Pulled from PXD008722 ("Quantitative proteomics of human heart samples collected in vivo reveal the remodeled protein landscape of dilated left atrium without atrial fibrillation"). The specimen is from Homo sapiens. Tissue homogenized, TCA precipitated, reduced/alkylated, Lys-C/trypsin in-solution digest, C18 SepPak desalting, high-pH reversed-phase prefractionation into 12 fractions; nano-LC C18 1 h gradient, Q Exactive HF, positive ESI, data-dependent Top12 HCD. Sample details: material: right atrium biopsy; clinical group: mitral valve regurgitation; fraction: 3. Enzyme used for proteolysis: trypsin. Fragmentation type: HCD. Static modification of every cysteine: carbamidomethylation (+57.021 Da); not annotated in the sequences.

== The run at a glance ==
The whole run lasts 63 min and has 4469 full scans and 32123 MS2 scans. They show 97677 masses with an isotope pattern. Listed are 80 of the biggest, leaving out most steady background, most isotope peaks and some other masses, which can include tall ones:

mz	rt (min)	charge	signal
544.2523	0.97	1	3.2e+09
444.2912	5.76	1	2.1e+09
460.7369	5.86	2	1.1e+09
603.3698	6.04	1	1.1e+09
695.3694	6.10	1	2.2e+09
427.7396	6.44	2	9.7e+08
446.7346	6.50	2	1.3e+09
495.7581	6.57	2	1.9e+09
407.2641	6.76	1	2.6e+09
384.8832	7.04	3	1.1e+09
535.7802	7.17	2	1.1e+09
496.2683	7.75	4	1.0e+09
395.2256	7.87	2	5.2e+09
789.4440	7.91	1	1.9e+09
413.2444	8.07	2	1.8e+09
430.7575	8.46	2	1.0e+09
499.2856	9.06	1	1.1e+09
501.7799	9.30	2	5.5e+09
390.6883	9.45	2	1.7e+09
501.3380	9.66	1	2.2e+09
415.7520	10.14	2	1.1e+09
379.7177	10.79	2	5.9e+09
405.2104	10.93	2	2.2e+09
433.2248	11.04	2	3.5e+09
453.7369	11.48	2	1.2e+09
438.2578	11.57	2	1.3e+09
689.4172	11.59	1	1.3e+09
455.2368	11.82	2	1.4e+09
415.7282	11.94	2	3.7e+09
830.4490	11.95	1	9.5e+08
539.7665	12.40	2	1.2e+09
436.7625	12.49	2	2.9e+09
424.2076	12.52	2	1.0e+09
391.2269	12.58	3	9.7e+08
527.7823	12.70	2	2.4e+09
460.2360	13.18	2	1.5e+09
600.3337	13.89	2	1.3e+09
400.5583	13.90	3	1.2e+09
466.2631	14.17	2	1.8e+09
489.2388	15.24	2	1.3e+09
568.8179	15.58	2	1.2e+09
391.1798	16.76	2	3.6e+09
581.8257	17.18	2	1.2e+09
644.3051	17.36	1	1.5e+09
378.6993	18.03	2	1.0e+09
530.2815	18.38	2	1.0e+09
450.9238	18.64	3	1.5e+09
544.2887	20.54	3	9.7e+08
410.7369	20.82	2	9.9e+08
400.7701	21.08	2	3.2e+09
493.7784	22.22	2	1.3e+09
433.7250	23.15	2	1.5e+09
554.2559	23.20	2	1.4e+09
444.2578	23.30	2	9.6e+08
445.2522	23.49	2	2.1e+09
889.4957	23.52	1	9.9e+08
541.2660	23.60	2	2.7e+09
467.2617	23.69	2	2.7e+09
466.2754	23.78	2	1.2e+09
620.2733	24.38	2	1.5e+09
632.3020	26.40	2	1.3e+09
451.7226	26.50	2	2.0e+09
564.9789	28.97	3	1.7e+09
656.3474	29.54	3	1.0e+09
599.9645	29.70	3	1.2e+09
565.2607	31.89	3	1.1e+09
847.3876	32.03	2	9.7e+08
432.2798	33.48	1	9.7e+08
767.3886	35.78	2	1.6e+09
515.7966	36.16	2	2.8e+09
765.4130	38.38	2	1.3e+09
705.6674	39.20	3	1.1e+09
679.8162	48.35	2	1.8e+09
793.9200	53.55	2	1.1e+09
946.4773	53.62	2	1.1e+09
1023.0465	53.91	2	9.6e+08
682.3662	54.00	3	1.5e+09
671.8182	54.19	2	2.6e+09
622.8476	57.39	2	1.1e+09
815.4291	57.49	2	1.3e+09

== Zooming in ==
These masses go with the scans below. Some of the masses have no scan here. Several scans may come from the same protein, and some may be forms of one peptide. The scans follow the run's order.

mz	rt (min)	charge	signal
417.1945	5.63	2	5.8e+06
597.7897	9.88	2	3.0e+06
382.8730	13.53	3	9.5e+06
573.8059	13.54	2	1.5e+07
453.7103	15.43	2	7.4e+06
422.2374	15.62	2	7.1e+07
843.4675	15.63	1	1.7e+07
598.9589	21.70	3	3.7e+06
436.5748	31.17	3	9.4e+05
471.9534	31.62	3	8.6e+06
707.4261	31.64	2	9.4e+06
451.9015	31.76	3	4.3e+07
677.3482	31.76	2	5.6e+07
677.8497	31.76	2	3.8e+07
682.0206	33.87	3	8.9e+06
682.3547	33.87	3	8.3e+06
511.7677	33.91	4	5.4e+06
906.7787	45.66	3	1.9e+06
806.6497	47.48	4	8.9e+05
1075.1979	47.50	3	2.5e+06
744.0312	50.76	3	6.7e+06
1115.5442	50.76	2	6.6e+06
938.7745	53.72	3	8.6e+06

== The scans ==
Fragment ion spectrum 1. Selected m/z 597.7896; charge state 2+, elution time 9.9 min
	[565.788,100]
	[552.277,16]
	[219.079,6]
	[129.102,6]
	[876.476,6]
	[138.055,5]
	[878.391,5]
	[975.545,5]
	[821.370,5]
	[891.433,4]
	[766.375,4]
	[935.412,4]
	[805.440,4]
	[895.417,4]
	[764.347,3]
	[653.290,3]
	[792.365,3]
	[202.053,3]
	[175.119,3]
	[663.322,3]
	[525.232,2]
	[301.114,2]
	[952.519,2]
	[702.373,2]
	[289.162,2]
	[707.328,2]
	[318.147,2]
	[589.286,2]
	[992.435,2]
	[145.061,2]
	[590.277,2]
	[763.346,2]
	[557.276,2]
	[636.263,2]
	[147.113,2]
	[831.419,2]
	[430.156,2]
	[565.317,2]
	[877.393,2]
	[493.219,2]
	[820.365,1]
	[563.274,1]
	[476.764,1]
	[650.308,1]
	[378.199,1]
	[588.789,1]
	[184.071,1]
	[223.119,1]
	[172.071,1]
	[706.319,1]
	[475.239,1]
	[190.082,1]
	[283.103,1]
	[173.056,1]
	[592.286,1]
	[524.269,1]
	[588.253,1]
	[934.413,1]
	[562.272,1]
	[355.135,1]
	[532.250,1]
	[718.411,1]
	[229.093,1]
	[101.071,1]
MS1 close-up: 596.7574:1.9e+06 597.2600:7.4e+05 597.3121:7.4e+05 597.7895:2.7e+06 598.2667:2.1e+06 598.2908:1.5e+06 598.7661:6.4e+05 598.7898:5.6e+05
Top candidate: M[Oxidation]RVEAVGCTR
Certainty: 90%
Alternative assignments: -
Source protein: a variant or close relative of Obscurin (OBSCN, Q5VST9)
Peak assignments: 175.119 [y1+ +R]; 493.219 [y4+ +GCT]; 592.286 [y5+ +V]; 663.322 [y6+ +A]; 792.365 [y7+ +E]; 891.433 [y8+ +V]; 524.269 [y9++ +R]; 532.250 [b4+]; 565.788 [prec-CH4SO++]
Probable second peptide in the scan: AM[Oxidation]VASGSELGKK, charge 2, m/z 597.31; its peaks: 147.113 [y1+]; 219.079 [b2+]; 318.147 [b3+]; 718.411 [y7+]; 805.440 [y8+]; 876.476 [y9+]; 975.545 [y10+]

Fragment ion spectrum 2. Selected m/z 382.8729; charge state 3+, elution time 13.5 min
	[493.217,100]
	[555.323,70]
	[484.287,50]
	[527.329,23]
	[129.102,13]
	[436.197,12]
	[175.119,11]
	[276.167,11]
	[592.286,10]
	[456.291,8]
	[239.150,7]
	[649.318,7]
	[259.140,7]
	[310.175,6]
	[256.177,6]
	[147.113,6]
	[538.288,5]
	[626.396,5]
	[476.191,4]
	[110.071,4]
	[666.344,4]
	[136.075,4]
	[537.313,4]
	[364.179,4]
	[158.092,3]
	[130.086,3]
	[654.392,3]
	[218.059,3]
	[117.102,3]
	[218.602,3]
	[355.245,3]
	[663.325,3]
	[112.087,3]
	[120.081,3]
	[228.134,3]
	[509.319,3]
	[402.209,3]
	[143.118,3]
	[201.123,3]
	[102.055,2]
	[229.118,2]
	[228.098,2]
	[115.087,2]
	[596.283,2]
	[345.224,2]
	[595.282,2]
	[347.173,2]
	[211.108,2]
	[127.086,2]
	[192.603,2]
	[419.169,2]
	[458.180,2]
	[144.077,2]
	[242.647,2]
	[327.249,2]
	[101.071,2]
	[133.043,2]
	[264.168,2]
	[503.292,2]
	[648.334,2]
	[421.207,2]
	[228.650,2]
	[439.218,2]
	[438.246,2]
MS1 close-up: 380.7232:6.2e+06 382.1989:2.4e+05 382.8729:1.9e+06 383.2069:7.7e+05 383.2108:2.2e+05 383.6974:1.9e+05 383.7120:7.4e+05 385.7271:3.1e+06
Top candidate: VRVEAVGCTR
Certainty: 99%
Alternative assignments: -
Source protein: Obscurin (OBSCN, Q5VST9)
Peak assignments: 175.119 [y1+ +R]; 276.167 [y2+ +T]; 436.197 [y3+ +C]; 218.602 [y3++]; 493.217 [y4+ +G]; 592.286 [y5+ +V]; 663.325 [y6+ +A]; 256.177 [b2+ +VR]; 355.245 [b3+ +V]; 484.287 [b4+ +E]; 242.647 [b4++]; 555.323 [b5+ +A]; 654.392 [b6+ +V]; 158.092 [y1-NH3+]; 259.140 [y2-NH3+]; 419.169 [y3-NH3+]; 476.191 [y4-NH3+]; 239.150 [b2-NH3+]; 120.081 [b2-NH3++]; 537.313 [b5-H2O+]; 327.249 [a3+]; 456.291 [a4+]; 527.329 [a5+]; 626.396 [a6+]; 201.123 [VE-CO internal]; 211.108 [VE-H2O internal]; 218.059 [GC internal]; 228.134 [AVG internal]; 229.118 [VE internal]; 102.055 [imm E]; 112.087 [imm R-NH3]; 133.043 [imm C(cam)]

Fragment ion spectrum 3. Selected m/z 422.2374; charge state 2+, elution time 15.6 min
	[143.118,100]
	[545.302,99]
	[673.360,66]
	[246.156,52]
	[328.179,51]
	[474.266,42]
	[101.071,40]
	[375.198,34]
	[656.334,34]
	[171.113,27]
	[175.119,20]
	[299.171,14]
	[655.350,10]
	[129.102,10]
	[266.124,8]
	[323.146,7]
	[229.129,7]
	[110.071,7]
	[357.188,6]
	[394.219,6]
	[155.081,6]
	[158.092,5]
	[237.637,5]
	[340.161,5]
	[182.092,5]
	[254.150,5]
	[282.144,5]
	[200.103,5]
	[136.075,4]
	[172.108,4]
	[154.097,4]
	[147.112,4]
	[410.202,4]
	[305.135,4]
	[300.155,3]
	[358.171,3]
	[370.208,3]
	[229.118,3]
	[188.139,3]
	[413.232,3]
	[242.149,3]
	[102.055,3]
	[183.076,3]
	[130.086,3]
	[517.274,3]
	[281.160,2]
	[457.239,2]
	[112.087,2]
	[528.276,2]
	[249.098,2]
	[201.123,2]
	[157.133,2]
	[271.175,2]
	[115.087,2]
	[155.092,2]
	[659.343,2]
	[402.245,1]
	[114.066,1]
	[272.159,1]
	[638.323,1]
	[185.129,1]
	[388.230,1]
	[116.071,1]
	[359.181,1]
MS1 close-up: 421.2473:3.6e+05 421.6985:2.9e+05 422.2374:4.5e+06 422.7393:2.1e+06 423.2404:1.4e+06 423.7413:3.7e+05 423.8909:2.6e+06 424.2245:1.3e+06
Top candidate: GLQAVEAR
Certainty: 99%
Alternative assignments: -
Source protein: Obscurin (OBSCN, Q5VST9)
Peak assignments: 175.119 [y1+ +R]; 246.156 [y2+ +A]; 375.198 [y3+ +E]; 474.266 [y4+ +V]; 237.637 [y4++]; 545.302 [y5+ +A]; 673.360 [y6+ +Q]; 171.113 [b2+ +GL]; 299.171 [b3+ +Q]; 370.208 [b4+ +A]; 158.092 [y1-NH3+]; 229.129 [y2-NH3+]; 357.188 [y3-H2O+]; 358.171 [y3-NH3+]; 457.239 [y4-NH3+]; 528.276 [y5-NH3+]; 655.350 [y6-H2O+]; 656.334 [y6-NH3+]; 328.179 [y6-H2O++]; 281.160 [b3-H2O+]; 282.144 [b3-NH3+]; 143.118 [a2+]; 271.175 [a3+]; 413.232 [prec-H2O++]; 172.108 [QA-CO internal]; 200.103 [QA internal]; 201.123 [VE-CO internal]; 229.118 [VE internal]; 242.149 [LQ internal]; 300.155 [AVE internal]; 101.071 [imm Q]; 102.055 [imm E]; 112.087 [imm R-NH3]

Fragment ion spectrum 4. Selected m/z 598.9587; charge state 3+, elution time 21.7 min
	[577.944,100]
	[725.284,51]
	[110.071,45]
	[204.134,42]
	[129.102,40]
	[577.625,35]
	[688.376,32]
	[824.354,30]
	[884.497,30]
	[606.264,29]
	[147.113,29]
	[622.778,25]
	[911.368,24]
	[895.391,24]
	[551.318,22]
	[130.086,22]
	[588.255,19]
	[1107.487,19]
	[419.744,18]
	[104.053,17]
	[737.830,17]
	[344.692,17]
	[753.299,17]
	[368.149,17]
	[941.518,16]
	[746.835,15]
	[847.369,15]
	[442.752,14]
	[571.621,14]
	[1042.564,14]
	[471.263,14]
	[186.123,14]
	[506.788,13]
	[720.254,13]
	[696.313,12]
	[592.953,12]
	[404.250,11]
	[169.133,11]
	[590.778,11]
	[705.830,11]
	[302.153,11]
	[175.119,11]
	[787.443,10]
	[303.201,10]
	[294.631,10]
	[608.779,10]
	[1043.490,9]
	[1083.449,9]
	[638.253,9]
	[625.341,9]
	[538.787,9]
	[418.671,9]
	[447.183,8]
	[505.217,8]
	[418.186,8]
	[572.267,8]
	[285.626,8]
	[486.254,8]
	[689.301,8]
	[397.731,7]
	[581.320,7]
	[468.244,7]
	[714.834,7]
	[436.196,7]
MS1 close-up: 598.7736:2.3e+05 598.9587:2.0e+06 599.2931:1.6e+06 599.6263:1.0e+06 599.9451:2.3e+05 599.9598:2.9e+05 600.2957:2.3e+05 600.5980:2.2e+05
Top candidate: RTCSTM[Oxidation]TGPVHFTVGK
Certainty: 99%
Alternative assignments: -
Source protein: Obscurin (OBSCN, Q5VST9)
Peak assignments: 147.113 [y1+ +K]; 204.134 [y2+ +G]; 303.201 [y3+ +V]; 404.250 [y4+ +T]; 551.318 [y5+ +F]; 688.376 [y6+ +H]; 344.692 [y6++]; 787.443 [y7+ +V]; 884.497 [y8+ +P]; 442.752 [y8++]; 941.518 [y9+ +G]; 471.263 [y9++]; 1042.564 [y10+ +T]; 418.186 [b3+ +RTC]; 505.217 [b4+ +S]; 606.264 [b5+ +T]; 753.299 [b6+ +M[Oxidation]]; 911.368 [b8+ +TG]; 1107.487 [b10+ +PV]; 622.778 [b11++ +H]; 696.313 [b12++ +F]; 746.835 [b13++ +T]; 129.102 [y1-H2O+]; 130.086 [y1-NH3+]; 186.123 [y2-H2O+]; 588.255 [b5-H2O+]; 294.631 [b5-H2O++]; 689.301 [b6-CH4SO+]; 368.149 [b6-H2O++]; 418.671 [b7-H2O++]; 847.369 [b8-CH4SO+]; 447.183 [b8-H2O++]; 1043.490 [b10-CH4SO+]; 737.830 [b13-H2O++]; 577.625 [prec-CH4SO+++]; 592.953 [prec-H2O+++]; 104.053 [imm M]; 110.071 [imm H]

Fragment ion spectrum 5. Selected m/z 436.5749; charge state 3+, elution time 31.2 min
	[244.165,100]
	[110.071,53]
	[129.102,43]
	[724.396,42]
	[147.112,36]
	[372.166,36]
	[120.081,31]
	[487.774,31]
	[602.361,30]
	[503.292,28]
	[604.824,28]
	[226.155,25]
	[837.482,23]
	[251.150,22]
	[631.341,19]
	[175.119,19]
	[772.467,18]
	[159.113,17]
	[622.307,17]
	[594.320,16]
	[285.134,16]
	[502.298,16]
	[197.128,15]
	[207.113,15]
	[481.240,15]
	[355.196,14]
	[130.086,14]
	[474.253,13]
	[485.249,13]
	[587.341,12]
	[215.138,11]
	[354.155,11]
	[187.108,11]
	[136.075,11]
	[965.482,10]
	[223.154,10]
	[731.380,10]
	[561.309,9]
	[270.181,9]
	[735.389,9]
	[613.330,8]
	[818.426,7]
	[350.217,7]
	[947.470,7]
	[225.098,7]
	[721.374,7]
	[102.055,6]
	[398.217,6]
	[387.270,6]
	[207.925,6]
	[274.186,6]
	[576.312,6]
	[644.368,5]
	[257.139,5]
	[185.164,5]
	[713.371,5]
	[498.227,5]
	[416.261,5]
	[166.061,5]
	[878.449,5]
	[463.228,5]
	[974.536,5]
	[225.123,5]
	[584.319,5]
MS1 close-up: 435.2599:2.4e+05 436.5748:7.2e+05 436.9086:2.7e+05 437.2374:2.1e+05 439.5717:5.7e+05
Top candidate: VSFHLHITEPK
Certainty: 99%
Alternative assignments: -
Source protein: Obscurin (OBSCN, Q5VST9)
Peak assignments: 147.112 [y1+ +K]; 244.165 [y2+ +P]; 474.253 [y4+ +TE]; 587.341 [y5+ +I]; 724.396 [y6+ +H]; 837.482 [y7+ +L]; 974.536 [y8+ +H]; 487.774 [y8++]; 561.309 [y9++ +F]; 604.824 [y10++ +S]; 187.108 [b2+ +VS]; 584.319 [b5+ +FHL]; 721.374 [b6+ +H]; 129.102 [y1-H2O+]; 130.086 [y1-NH3+]; 226.155 [y2-H2O+]; 355.196 [y3-H2O+]; 159.113 [a2+]; 197.128 [IT-H2O internal]; 215.138 [IT internal]; 223.154 [HL-CO internal]; 251.150 [HL internal]; 257.139 [FH-CO internal]; 285.134 [FH internal]; 354.155 [SFH-H2O internal]; 372.166 [SFH internal]; 398.217 [FHL internal]; 481.240 [HITE internal]; 485.249 [SFHL internal]; 102.055 [imm E]; 110.071 [imm H]; 120.081 [imm F]

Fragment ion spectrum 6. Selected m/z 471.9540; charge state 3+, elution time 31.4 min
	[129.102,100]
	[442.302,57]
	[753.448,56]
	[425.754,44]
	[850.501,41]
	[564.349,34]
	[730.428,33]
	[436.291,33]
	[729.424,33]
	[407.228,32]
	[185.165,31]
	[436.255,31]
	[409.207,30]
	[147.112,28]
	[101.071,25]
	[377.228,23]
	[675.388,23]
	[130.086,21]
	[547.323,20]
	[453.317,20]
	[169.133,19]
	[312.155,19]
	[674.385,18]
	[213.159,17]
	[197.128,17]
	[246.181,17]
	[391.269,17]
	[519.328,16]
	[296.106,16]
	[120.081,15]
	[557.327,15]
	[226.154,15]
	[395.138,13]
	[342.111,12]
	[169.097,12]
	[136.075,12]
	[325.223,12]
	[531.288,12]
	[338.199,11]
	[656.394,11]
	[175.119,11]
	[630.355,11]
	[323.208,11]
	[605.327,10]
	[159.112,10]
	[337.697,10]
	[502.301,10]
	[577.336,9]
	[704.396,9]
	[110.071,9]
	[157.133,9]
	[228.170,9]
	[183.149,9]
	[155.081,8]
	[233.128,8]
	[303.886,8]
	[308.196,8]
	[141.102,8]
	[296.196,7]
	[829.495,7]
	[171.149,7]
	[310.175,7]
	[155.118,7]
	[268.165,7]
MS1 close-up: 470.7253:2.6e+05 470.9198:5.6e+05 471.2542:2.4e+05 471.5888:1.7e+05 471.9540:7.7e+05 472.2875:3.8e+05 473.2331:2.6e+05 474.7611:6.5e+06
Top candidate: KPPLQPPVDPVVK
Certainty: 99%
Alternative assignments: -
Source protein: Obscurin (OBSCN, Q5VST9)
Peak assignments: 147.112 [y1+ +K]; 246.181 [y2+ +V]; 442.302 [y4+ +PV]; 557.327 [y5+ +D]; 656.394 [y6+ +V]; 753.448 [y7+ +P]; 377.228 [y7++]; 850.501 [y8+ +P]; 425.754 [y8++]; 226.154 [b2+ +KP]; 323.208 [b3+ +P]; 436.291 [b4+ +L]; 564.349 [b5+ +Q]; 129.102 [y1-H2O+]; 130.086 [y1-NH3+]; 228.170 [y2-H2O+]; 547.323 [b5-NH3+]; 296.196 [PVV internal]; 308.196 [PPL internal]; 312.155 [PVD internal]; 409.207 [PPVD internal]; 436.255 [PPLQ internal]; 605.327 [PPVDPV internal]; 630.355 [PPLQPP internal]; 101.071 [imm Q]

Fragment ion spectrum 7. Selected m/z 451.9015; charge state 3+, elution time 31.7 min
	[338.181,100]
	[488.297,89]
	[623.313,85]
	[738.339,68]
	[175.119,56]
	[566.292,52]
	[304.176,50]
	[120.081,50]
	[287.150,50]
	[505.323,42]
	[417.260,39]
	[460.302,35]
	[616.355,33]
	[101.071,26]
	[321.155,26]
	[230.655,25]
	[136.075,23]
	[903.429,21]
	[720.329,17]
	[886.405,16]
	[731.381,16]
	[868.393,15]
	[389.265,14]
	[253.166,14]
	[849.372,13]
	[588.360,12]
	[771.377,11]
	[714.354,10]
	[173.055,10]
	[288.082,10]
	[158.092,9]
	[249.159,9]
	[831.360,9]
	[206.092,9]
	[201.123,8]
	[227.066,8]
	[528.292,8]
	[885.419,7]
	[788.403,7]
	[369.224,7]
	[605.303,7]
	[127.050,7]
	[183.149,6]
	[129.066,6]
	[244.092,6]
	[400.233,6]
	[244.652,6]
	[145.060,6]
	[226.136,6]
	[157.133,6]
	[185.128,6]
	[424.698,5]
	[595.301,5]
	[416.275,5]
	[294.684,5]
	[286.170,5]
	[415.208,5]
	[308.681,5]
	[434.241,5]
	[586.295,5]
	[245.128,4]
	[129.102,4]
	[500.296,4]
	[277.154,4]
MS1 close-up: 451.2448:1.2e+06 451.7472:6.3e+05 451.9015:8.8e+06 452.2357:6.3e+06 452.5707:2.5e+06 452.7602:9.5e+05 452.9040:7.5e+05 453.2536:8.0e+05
Top candidate: FRLAQDGDLYR
Certainty: 99%
Alternative assignments: -
Source protein: Obscurin (OBSCN, Q5VST9)
Peak assignments: 175.119 [y1+ +R]; 338.181 [y2+ +Y]; 226.136 [y3++ +L]; 566.292 [y4+ +D]; 623.313 [y5+ +G]; 738.339 [y6+ +D]; 304.176 [b2+ +FR]; 417.260 [b3+ +L]; 488.297 [b4+ +A]; 244.652 [b4++]; 616.355 [b5+ +Q]; 308.681 [b5++]; 731.381 [b6+ +D]; 788.403 [b7+ +G]; 903.429 [b8+ +D]; 158.092 [y1-NH3+]; 321.155 [y2-NH3+]; 434.241 [y3-NH3+]; 605.303 [y5-H2O+]; 720.329 [y6-H2O+]; 849.372 [y7-NH3+]; 424.698 [y7-H2O++]; 595.301 [y10-NH3++]; 287.150 [b2-NH3+]; 400.233 [b3-NH3+]; 714.354 [b6-NH3+]; 771.377 [b7-NH3+]; 885.419 [b8-H2O+]; 886.405 [b8-NH3+]; 389.265 [a3+]; 460.302 [a4+]; 588.360 [a5+]; 145.060 [DG-CO internal]; 157.133 [LA-CO internal]; 173.055 [DG internal]; 185.128 [LA internal]; 244.092 [QD internal]; 249.159 [LY-CO internal]; 277.154 [LY internal]; 288.082 [DGD internal]; 101.071 [imm Q]; 120.081 [imm F]; 136.075 [imm Y]

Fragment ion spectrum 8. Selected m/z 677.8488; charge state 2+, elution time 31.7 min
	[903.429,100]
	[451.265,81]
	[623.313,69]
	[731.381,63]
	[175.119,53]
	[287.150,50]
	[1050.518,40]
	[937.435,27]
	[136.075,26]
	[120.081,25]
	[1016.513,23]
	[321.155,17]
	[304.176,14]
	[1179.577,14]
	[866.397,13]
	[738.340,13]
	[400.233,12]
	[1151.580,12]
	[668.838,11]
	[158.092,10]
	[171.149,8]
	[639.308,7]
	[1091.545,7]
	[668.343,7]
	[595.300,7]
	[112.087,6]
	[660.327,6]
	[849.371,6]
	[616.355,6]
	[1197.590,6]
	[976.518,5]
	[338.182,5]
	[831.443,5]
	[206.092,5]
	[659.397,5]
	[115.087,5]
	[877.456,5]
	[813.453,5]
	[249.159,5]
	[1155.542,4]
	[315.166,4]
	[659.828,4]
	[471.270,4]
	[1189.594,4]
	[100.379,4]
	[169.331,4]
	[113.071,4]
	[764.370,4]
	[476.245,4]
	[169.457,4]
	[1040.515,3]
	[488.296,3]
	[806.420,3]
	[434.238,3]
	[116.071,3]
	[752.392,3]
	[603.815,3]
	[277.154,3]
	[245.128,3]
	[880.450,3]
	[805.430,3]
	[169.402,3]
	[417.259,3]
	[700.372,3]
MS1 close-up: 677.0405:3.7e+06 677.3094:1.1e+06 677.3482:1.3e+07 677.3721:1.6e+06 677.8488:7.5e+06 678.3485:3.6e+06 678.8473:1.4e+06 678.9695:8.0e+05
Top candidate: FRLAQDGDLYR picked at isotope +1
Certainty: 99%
Alternative assignments: -
Source protein: Obscurin (OBSCN, Q5VST9)
Peak assignments: 175.119 [y1+ +R]; 338.182 [y2+ +Y]; 451.265 [y3+ +L]; 623.313 [y5+ +GD]; 738.340 [y6+ +D]; 866.397 [y7+ +Q]; 937.435 [y8+ +A]; 1050.518 [y9+ +L]; 603.815 [y10++ +R]; 304.176 [b2+ +FR]; 417.259 [b3+ +L]; 488.296 [b4+ +A]; 616.355 [b5+ +Q]; 731.381 [b6+ +D]; 903.429 [b8+ +GD]; 1016.513 [b9+ +L]; 1179.577 [b10+ +Y]; 158.092 [y1-NH3+]; 321.155 [y2-NH3+]; 434.238 [y3-NH3+]; 849.371 [y7-NH3+]; 1189.594 [y10-NH3+]; 595.300 [y10-NH3++]; 287.150 [b2-NH3+]; 400.233 [b3-NH3+]; 471.270 [b4-NH3+]; 1151.580 [a10+]; 668.343 [prec-H2O++]; 668.838 [prec-NH3++]; 249.159 [LY-CO internal]; 277.154 [LY internal]; 112.087 [imm R-NH3]; 120.081 [imm F]; 136.075 [imm Y]

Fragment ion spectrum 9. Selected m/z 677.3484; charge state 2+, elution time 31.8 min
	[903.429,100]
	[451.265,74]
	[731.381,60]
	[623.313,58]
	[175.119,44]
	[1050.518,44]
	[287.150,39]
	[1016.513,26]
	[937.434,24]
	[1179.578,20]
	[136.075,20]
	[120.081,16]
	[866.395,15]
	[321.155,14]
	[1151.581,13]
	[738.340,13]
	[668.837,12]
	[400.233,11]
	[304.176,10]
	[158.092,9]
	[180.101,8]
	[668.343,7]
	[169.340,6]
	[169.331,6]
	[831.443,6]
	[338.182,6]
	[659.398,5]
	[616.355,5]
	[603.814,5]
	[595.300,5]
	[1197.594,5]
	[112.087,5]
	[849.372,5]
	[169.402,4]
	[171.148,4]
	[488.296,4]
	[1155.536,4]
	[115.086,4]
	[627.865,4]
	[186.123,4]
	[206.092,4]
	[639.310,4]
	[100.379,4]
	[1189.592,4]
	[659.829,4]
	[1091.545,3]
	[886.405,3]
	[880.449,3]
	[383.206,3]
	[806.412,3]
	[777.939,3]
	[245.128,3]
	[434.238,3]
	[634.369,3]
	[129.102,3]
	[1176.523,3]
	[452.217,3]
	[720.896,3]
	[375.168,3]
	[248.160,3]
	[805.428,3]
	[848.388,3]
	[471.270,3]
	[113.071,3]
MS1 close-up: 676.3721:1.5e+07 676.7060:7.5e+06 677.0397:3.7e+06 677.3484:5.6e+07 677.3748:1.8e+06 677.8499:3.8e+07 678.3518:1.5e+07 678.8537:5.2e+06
The same neutral mass as scan 7, in a different charge state and at about the same time. The peaks in common include scan 7's b4+, b5+, b6+, b8+, y1+, y2+, y5+ and y6+.
Top candidate: FRLAQDGDLYR
Certainty: 99%
Alternative assignments: -
Source protein: Obscurin (OBSCN, Q5VST9)
Peak assignments: 175.119 [y1+ +R]; 338.182 [y2+ +Y]; 451.265 [y3+ +L]; 623.313 [y5+ +GD]; 738.340 [y6+ +D]; 866.395 [y7+ +Q]; 937.434 [y8+ +A]; 1050.518 [y9+ +L]; 603.814 [y10++ +R]; 304.176 [b2+ +FR]; 488.296 [b4+ +LA]; 616.355 [b5+ +Q]; 731.381 [b6+ +D]; 903.429 [b8+ +GD]; 452.217 [b8++]; 1016.513 [b9+ +L]; 1179.578 [b10+ +Y]; 158.092 [y1-NH3+]; 321.155 [y2-NH3+]; 434.238 [y3-NH3+]; 848.388 [y7-H2O+]; 849.372 [y7-NH3+]; 1189.592 [y10-NH3+]; 595.300 [y10-NH3++]; 287.150 [b2-NH3+]; 400.233 [b3-NH3+]; 471.270 [b4-NH3+]; 886.405 [b8-NH3+]; 1151.581 [a10+]; 668.343 [prec-H2O++]; 668.837 [prec-NH3++]; 112.087 [imm R-NH3]; 120.081 [imm F]; 136.075 [imm Y]

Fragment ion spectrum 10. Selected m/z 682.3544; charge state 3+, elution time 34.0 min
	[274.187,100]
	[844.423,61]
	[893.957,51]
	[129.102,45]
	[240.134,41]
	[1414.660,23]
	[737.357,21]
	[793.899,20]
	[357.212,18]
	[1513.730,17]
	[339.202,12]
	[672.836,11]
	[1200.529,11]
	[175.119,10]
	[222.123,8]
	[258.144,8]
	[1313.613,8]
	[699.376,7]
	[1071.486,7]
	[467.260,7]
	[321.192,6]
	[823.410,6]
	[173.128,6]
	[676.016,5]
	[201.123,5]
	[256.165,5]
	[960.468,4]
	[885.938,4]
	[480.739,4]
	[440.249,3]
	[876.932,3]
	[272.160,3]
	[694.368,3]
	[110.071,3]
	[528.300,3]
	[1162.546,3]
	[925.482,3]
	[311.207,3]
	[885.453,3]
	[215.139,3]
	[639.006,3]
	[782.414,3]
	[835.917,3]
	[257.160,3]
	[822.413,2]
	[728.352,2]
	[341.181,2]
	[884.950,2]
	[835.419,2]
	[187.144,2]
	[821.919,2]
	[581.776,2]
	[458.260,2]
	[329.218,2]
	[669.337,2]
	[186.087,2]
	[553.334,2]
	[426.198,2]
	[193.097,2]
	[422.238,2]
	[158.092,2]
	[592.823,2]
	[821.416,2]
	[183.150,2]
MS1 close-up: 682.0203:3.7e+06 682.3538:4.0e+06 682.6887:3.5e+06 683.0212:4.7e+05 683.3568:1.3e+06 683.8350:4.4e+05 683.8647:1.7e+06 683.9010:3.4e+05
Top candidate: EKVTLECELSRPNVDVR picked at isotope +1
Certainty: 99%
Alternative assignments: -
Source protein: Obscurin (OBSCN, Q5VST9)
Peak assignments: 175.119 [y1+ +R]; 274.187 [y2+ +V]; 699.376 [y6+]; 528.300 [y9++ +LSR]; 592.823 [y10++ +E]; 672.836 [y11++ +C]; 737.357 [y12++ +E]; 793.899 [y13++ +L]; 844.423 [y14++ +T]; 893.957 [y15++ +V]; 639.006 [y16+++ +K]; 258.144 [b2+ +EK]; 357.212 [b3+ +V]; 458.260 [b4+ +T]; 885.938 [b15++]; 158.092 [y1-NH3+]; 257.160 [y2-NH3+]; 925.482 [y8-NH3+]; 728.352 [y12-H2O++]; 835.419 [y14-H2O++]; 835.917 [y14-NH3++]; 884.950 [y15-H2O++]; 240.134 [b2-H2O+]; 339.202 [b3-H2O+]; 440.249 [b4-H2O+]; 553.334 [b5-H2O+]; 876.932 [b15-H2O++]; 329.218 [a3+]; 676.016 [prec-H2O+++]; 173.128 [VT-CO internal]; 187.144 [TL-CO internal]; 201.123 [VT internal]; 215.139 [TL internal]; 426.198 [PNVD internal]; 885.453 [y15-H2O++ isotope]

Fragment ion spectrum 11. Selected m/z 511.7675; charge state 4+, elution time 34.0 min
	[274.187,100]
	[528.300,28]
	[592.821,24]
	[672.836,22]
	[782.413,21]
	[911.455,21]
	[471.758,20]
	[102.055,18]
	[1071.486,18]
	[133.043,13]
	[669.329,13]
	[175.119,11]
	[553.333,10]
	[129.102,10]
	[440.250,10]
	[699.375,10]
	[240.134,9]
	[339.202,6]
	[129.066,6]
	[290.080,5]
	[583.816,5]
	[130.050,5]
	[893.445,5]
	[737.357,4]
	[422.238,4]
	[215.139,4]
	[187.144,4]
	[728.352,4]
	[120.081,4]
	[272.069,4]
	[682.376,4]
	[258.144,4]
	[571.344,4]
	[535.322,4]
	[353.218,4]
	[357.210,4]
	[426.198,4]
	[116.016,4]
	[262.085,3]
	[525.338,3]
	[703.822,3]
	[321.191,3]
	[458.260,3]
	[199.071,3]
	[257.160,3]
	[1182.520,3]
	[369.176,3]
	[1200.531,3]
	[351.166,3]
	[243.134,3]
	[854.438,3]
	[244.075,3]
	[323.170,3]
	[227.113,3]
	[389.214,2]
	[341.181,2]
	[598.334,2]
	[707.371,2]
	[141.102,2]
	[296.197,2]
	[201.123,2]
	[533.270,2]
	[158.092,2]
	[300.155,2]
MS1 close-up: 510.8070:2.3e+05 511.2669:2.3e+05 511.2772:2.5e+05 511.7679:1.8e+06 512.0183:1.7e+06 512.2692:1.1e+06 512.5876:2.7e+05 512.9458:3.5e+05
Top candidate: EKVTLECELSRPNVDVR
Certainty: 99%
Alternative assignments: -
Source protein: Obscurin (OBSCN, Q5VST9)
Peak assignments: 175.119 [y1+ +R]; 274.187 [y2+ +V]; 389.214 [y3+ +D]; 699.375 [y6+ +PNV]; 471.758 [y8++ +SR]; 528.300 [y9++ +L]; 592.821 [y10++ +E]; 672.836 [y11++ +C]; 737.357 [y12++ +E]; 258.144 [b2+ +EK]; 357.210 [b3+ +V]; 458.260 [b4+ +T]; 571.344 [b5+ +L]; 158.092 [y1-NH3+]; 257.160 [y2-NH3+]; 583.816 [y10-H2O++]; 728.352 [y12-H2O++]; 240.134 [b2-H2O+]; 339.202 [b3-H2O+]; 440.250 [b4-H2O+]; 553.333 [b5-H2O+]; 682.376 [b6-H2O+]; 102.055 [a1+]; 187.144 [TL-CO internal]; 201.123 [VT internal]; 215.139 [TL internal]; 243.134 [LE internal]; 262.085 [EC-CO internal]; 272.069 [EC-H2O internal]; 290.080 [EC internal]; 426.198 [PNVD internal]; 133.043 [imm C(cam)]

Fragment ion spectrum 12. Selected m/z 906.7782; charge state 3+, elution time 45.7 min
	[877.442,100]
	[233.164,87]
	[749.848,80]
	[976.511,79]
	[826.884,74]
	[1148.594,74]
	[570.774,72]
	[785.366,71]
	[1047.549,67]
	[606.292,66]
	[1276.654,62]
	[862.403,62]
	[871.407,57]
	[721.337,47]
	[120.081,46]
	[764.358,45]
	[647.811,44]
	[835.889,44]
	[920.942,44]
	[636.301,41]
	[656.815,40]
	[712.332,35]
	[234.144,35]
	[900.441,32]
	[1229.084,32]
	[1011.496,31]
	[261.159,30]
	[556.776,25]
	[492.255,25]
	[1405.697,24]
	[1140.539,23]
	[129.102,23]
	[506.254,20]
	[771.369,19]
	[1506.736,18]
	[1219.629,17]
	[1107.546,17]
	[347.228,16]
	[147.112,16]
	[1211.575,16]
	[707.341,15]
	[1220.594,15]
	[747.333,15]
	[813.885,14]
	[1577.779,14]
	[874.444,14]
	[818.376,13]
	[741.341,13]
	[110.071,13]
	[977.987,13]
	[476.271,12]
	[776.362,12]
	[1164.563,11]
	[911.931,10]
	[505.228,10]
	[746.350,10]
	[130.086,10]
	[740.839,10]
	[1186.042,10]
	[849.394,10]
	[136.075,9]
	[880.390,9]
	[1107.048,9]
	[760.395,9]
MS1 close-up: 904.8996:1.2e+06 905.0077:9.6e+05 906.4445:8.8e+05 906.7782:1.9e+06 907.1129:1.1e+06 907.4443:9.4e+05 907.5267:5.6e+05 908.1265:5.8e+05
Top candidate: FIEDVRNHEATEGATAVLQCELSK picked at isotope +1
Certainty: 99%
Alternative assignments: -
Source protein: a variant or close relative of Obscurin (OBSCN, Q5VST9)
Peak assignments: 147.112 [y1+ +K]; 234.144 [y2+ +S]; 347.228 [y3+ +L]; 476.271 [y4+ +E]; 636.301 [y5+ +C]; 764.358 [y6+ +Q]; 877.442 [y7+ +L]; 976.511 [y8+ +V]; 1047.549 [y9+ +A]; 1148.594 [y10+ +T]; 1219.629 [y11+ +A]; 1276.654 [y12+ +G]; 1405.697 [y13+ +E]; 1506.736 [y14+ +T]; 1577.779 [y15+ +A]; 1107.048 [y20++]; 1164.563 [y21++ +D]; 1229.084 [y22++ +E]; 261.159 [b2+ +FI]; 505.228 [b4+ +ED]; 760.395 [b6+ +VR]; 874.444 [b7+ +N]; 1011.496 [b8+ +H]; 506.254 [b8++]; 1140.539 [b9+ +E]; 570.774 [b9++]; 1211.575 [b10+ +A]; 606.292 [b10++]; 656.815 [b11++ +T]; 721.337 [b12++ +E]; 749.848 [b13++ +G]; 785.366 [b14++ +A]; 835.889 [b15++ +T]; 871.407 [b16++ +A]; 920.942 [b17++ +V]; 1186.042 [b21++]; 129.102 [y1-H2O+]; 130.086 [y1-NH3+]; 746.350 [y6-H2O+]; 747.333 [y6-NH3+]; 647.811 [b11-H2O++]; 712.332 [b12-H2O++]; 740.839 [b13-H2O++]; 741.341 [b13-NH3++]; 776.362 [b14-H2O++]; 826.884 [b15-H2O++]; 862.403 [b16-H2O++]; 911.931 [b17-H2O++]; 233.164 [a2+]; 900.441 [prec-H2O+++]; 110.071 [imm H]; 120.081 [imm F]; 1107.546 [y20++ isotope]

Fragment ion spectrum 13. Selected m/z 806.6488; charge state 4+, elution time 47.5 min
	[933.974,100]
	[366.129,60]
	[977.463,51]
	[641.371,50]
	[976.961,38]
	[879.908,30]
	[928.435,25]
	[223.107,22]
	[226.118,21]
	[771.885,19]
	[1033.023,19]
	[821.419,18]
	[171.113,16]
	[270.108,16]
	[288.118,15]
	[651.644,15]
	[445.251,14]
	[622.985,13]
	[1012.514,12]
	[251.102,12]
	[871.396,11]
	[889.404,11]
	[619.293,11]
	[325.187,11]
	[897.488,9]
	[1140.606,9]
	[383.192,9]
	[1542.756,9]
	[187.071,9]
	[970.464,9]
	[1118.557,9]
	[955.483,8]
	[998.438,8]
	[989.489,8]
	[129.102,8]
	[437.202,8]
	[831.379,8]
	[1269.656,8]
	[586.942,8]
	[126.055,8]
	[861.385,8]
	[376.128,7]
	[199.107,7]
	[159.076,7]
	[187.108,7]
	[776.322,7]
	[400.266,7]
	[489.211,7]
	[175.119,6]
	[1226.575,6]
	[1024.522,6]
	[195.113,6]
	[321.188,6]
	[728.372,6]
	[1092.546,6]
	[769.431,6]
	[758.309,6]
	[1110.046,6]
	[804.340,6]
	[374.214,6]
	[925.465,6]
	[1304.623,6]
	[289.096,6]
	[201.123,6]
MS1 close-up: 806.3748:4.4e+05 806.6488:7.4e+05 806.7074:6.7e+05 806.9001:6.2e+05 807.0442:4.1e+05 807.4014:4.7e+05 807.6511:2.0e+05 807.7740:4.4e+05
Top candidate: DATLSCQIVGNPTPQVSWEKDQQPVAAGAR
Certainty: 99%
Alternative assignments: -
Source protein: Obscurin (OBSCN, Q5VST9)
Peak assignments: 175.119 [y1+ +R]; 374.214 [y4+ +AGA]; 445.251 [y5+ +A]; 641.371 [y7+ +PV]; 321.188 [y7++]; 769.431 [y8+ +Q]; 897.488 [y9+ +Q]; 1012.514 [y10+ +D]; 1140.606 [y11+ +K]; 1269.656 [y12+ +E]; 728.372 [y13++ +W]; 1542.756 [y14+ +S]; 771.885 [y14++]; 821.419 [y15++ +V]; 933.974 [y17++ +PQ]; 622.985 [y17+++]; 1033.023 [y19++ +PT]; 1118.557 [y21++ +GN]; 187.071 [b2+ +DA]; 288.118 [b3+ +T]; 776.322 [b7+]; 889.404 [b8+ +I]; 925.465 [y17-NH3++]; 1110.046 [y21-NH3++]; 270.108 [b3-H2O+]; 383.192 [b4-H2O+]; 758.309 [b7-H2O+]; 871.396 [b8-H2O+]; 970.464 [b9-H2O+]; 159.076 [a2+]; 171.113 [VA internal]; 187.108 [VS internal]; 199.107 [PT internal]; 201.123 [LS internal]; 226.118 [PQ internal]; 289.096 [CQ internal]; 325.187 [PQV internal]; 376.128 [SCQ internal]; 489.211 [LSCQ internal]

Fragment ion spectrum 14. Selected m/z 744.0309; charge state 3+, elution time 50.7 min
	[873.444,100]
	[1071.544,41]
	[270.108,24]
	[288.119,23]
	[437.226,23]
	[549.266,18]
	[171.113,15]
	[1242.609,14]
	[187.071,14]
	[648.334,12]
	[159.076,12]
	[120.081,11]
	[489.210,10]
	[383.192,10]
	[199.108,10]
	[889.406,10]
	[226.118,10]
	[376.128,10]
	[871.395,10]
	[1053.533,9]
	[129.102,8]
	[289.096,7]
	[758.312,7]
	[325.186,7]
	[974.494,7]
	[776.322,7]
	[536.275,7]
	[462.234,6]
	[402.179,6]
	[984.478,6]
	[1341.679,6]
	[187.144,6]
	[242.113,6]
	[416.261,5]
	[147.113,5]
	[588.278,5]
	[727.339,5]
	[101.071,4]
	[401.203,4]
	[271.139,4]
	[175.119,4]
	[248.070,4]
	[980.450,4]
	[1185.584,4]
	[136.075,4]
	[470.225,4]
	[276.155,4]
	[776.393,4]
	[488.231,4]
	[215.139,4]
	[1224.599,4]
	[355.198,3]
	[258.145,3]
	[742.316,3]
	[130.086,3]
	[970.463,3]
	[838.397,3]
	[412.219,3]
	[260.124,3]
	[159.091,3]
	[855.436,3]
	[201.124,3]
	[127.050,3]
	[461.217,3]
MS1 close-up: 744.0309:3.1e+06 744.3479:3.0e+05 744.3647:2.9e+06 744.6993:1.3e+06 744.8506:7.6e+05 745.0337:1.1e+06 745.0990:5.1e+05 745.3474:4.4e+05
Compared with scan 13, this peptide measures about 993.50 Da lighter. Recurring here: scan 13's b2+, b3+, b7+ and b8+. Moved by the same mass, divided by the ion's charge: that scan's y11+ to 147.113 (y1+ here), y12+ to 276.155 (y2+ here), y14+ to 549.266 (y4+ here), y17++ to 437.226 (y7++ here), y19++ to 536.275 (y9++ here).
Top candidate: DATLSCQIVGNPTPQVSWEK
Certainty: 99%
Alternative assignments: -
Source protein: Obscurin (OBSCN, Q5VST9)
Peak assignments: 147.113 [y1+ +K]; 276.155 [y2+ +E]; 462.234 [y3+ +W]; 549.266 [y4+ +S]; 648.334 [y5+ +V]; 776.393 [y6+ +Q]; 873.444 [y7+ +P]; 437.226 [y7++]; 974.494 [y8+ +T]; 1071.544 [y9+ +P]; 536.275 [y9++]; 1185.584 [y10+ +N]; 1242.609 [y11+ +G]; 1341.679 [y12+ +V]; 187.071 [b2+ +DA]; 288.119 [b3+ +T]; 401.203 [b4+ +L]; 488.231 [b5+ +S]; 776.322 [b7+ +CQ]; 889.406 [b8+ +I]; 129.102 [y1-H2O+]; 130.086 [y1-NH3+]; 258.145 [y2-H2O+]; 855.436 [y7-H2O+]; 1053.533 [y9-H2O+]; 1224.599 [y11-H2O+]; 270.108 [b3-H2O+]; 383.192 [b4-H2O+]; 470.225 [b5-H2O+]; 758.312 [b7-H2O+]; 871.395 [b8-H2O+]; 970.463 [b9-H2O+]; 159.076 [a2+]; 260.124 [a3+]; 171.113 [PT-CO internal]; 187.144 [TL-CO internal]; 199.108 [PT internal]; 201.124 [LS internal]; 215.139 [TL internal]; 226.118 [PQ internal]; 248.070 [SC internal]; 271.139 [VGN internal]; 289.096 [CQ internal]; 325.186 [PQV internal]; 376.128 [SCQ internal]; 402.179 [CQI internal]; 412.219 [PQVS internal]; 489.210 [LSCQ internal]; 727.339 [PQVSWE internal]; 101.071 [imm Q]; 159.091 [imm W]

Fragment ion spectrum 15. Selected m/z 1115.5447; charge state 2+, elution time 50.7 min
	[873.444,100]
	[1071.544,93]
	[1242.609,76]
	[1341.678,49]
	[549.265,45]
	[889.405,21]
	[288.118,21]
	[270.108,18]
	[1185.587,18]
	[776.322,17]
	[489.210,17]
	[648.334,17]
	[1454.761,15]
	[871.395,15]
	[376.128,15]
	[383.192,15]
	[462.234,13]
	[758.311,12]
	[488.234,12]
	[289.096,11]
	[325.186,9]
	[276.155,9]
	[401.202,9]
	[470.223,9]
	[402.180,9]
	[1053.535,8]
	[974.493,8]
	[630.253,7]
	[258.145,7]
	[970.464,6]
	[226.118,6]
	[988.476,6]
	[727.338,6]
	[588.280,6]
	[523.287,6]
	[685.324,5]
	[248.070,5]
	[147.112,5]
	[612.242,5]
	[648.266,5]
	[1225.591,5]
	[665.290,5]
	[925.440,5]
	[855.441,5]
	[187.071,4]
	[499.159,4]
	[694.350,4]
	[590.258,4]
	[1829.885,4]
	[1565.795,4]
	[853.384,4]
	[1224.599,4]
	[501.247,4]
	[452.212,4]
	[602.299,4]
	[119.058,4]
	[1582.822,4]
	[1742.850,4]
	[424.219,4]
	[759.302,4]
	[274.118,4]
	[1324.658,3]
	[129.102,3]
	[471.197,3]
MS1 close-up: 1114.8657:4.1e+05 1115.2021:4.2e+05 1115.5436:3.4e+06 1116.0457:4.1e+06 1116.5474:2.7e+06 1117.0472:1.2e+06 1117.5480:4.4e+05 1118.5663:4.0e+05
The same neutral mass as scan 14, in a different charge state and at about the same time. Recurring here: that scan's y4+, y5+, y7+, y8+, y9+, y10+, y11+ and y12+.
Top candidate: DATLSCQIVGNPTPQVSWEK
Certainty: 99%
Alternative assignments: -
Source protein: Obscurin (OBSCN, Q5VST9)
Peak assignments: 147.112 [y1+ +K]; 276.155 [y2+ +E]; 462.234 [y3+ +W]; 549.265 [y4+ +S]; 648.334 [y5+ +V]; 873.444 [y7+ +PQ]; 974.493 [y8+ +T]; 1071.544 [y9+ +P]; 1185.587 [y10+ +N]; 1242.609 [y11+ +G]; 1341.678 [y12+ +V]; 1454.761 [y13+ +I]; 1582.822 [y14+ +Q]; 1742.850 [y15+ +C]; 1829.885 [y16+ +S]; 187.071 [b2+ +DA]; 288.118 [b3+ +T]; 401.202 [b4+ +L]; 488.234 [b5+ +S]; 648.266 [b6+ +C]; 776.322 [b7+ +Q]; 889.405 [b8+ +I]; 988.476 [b9+ +V]; 129.102 [y1-H2O+]; 258.145 [y2-H2O+]; 855.441 [y7-H2O+]; 1053.535 [y9-H2O+]; 1224.599 [y11-H2O+]; 1225.591 [y11-NH3+]; 1324.658 [y12-NH3+]; 1565.795 [y14-NH3+]; 270.108 [b3-H2O+]; 383.192 [b4-H2O+]; 470.223 [b5-H2O+]; 630.253 [b6-H2O+]; 758.311 [b7-H2O+]; 759.302 [b7-NH3+]; 871.395 [b8-H2O+]; 970.464 [b9-H2O+]; 226.118 [PQ internal]; 248.070 [SC internal]; 274.118 [SW internal]; 289.096 [CQ internal]; 325.186 [PQV internal]; 376.128 [SCQ internal]; 402.180 [CQI internal]; 424.219 [PTPQ internal]; 489.210 [LSCQ internal]; 501.247 [CQIV internal]; 523.287 [PTPQV internal]; 727.338 [PQVSWE internal]

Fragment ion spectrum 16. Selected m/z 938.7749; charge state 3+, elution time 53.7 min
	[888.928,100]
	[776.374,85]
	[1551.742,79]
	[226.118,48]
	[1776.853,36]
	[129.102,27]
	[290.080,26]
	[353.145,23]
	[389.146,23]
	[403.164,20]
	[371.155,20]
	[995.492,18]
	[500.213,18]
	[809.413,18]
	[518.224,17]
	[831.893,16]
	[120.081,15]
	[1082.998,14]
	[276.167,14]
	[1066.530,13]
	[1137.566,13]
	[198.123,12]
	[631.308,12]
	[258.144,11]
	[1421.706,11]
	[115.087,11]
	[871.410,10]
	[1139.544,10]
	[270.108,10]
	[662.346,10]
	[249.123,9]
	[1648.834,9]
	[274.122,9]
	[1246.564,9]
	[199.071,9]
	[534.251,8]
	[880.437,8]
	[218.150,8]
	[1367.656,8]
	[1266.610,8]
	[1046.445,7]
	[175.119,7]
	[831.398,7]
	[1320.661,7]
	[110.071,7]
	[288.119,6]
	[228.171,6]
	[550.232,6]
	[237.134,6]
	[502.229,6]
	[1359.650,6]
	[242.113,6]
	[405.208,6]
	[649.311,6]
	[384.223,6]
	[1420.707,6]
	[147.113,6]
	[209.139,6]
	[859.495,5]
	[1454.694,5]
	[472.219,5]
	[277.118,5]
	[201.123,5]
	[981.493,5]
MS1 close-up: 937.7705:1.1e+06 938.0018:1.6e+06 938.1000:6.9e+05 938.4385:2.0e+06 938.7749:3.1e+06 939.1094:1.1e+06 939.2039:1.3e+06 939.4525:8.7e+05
Top candidate: ESATFLCEVPQPSTEAAWFKEETR picked at isotope +1
Certainty: 99%
Alternative assignments: -
Source protein: Obscurin (OBSCN, Q5VST9)
Peak assignments: 175.119 [y1+ +R]; 276.167 [y2+ +T]; 405.208 [y3+ +E]; 534.251 [y4+ +E]; 662.346 [y5+ +K]; 809.413 [y6+ +F]; 995.492 [y7+ +W]; 1066.530 [y8+ +A]; 1137.566 [y9+ +A]; 1266.610 [y10+ +E]; 1367.656 [y11+ +T]; 1454.694 [y12+ +S]; 1551.742 [y13+ +P]; 776.374 [y13++]; 1776.853 [y15+ +PQ]; 888.928 [y15++]; 1082.998 [y18++ +CEV]; 1139.544 [y19++ +L]; 288.119 [b3+ +ESA]; 831.398 [y14-H2O++]; 831.893 [y14-NH3++]; 199.071 [b2-H2O+]; 270.108 [b3-H2O+]; 371.155 [b4-H2O+]; 518.224 [b5-H2O+]; 631.308 [b6-H2O+]; 198.123 [PQ-CO internal]; 226.118 [PQ internal]; 249.123 [TF internal]; 258.144 [KE internal]; 274.122 [LC internal]; 290.080 [CE internal]; 389.146 [CEV internal]; 403.164 [LCE internal]; 502.229 [LCEV internal]; 550.232 [FLCE internal]; 120.081 [imm F]

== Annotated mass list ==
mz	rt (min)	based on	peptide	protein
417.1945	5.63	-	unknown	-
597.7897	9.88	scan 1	M[Oxidation]RVEAVGCTR	a variant or close relative of OBSCN
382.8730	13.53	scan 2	VRVEAVGCTR	OBSCN
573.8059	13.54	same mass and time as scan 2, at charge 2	VRVEAVGCTR	OBSCN
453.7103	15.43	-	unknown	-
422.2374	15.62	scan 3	GLQAVEAR	OBSCN
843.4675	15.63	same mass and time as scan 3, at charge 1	GLQAVEAR	OBSCN
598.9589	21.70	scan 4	RTCSTM[Oxidation]TGPVHFTVGK	OBSCN
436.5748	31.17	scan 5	VSFHLHITEPK	OBSCN
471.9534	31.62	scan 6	KPPLQPPVDPVVK	OBSCN
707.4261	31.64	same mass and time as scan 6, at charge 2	KPPLQPPVDPVVK	OBSCN
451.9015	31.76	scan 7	FRLAQDGDLYR	OBSCN
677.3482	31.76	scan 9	FRLAQDGDLYR	OBSCN
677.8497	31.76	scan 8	FRLAQDGDLYR picked at isotope +1	OBSCN
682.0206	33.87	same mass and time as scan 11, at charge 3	EKVTLECELSRPNVDVR	OBSCN
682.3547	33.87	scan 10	EKVTLECELSRPNVDVR picked at isotope +1	OBSCN
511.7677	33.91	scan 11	EKVTLECELSRPNVDVR	OBSCN
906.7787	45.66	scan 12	FIEDVRNHEATEGATAVLQCELSK picked at isotope +1	a variant or close relative of OBSCN
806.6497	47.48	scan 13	DATLSCQIVGNPTPQVSWEKDQQPVAAGAR	OBSCN
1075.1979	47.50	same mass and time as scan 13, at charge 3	DATLSCQIVGNPTPQVSWEKDQQPVAAGAR	OBSCN
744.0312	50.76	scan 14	DATLSCQIVGNPTPQVSWEK	OBSCN
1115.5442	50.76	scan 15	DATLSCQIVGNPTPQVSWEK	OBSCN
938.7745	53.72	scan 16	ESATFLCEVPQPSTEAAWFKEETR picked at isotope +1	OBSCN

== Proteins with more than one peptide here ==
- Scans 1, 2, 3, 4, 5, 6, 7, 8, 9, 10, 11, 12, 13, 14, 15 and 16: 12 peptides of Obscurin (OBSCN, Q5VST9) or of its close relatives.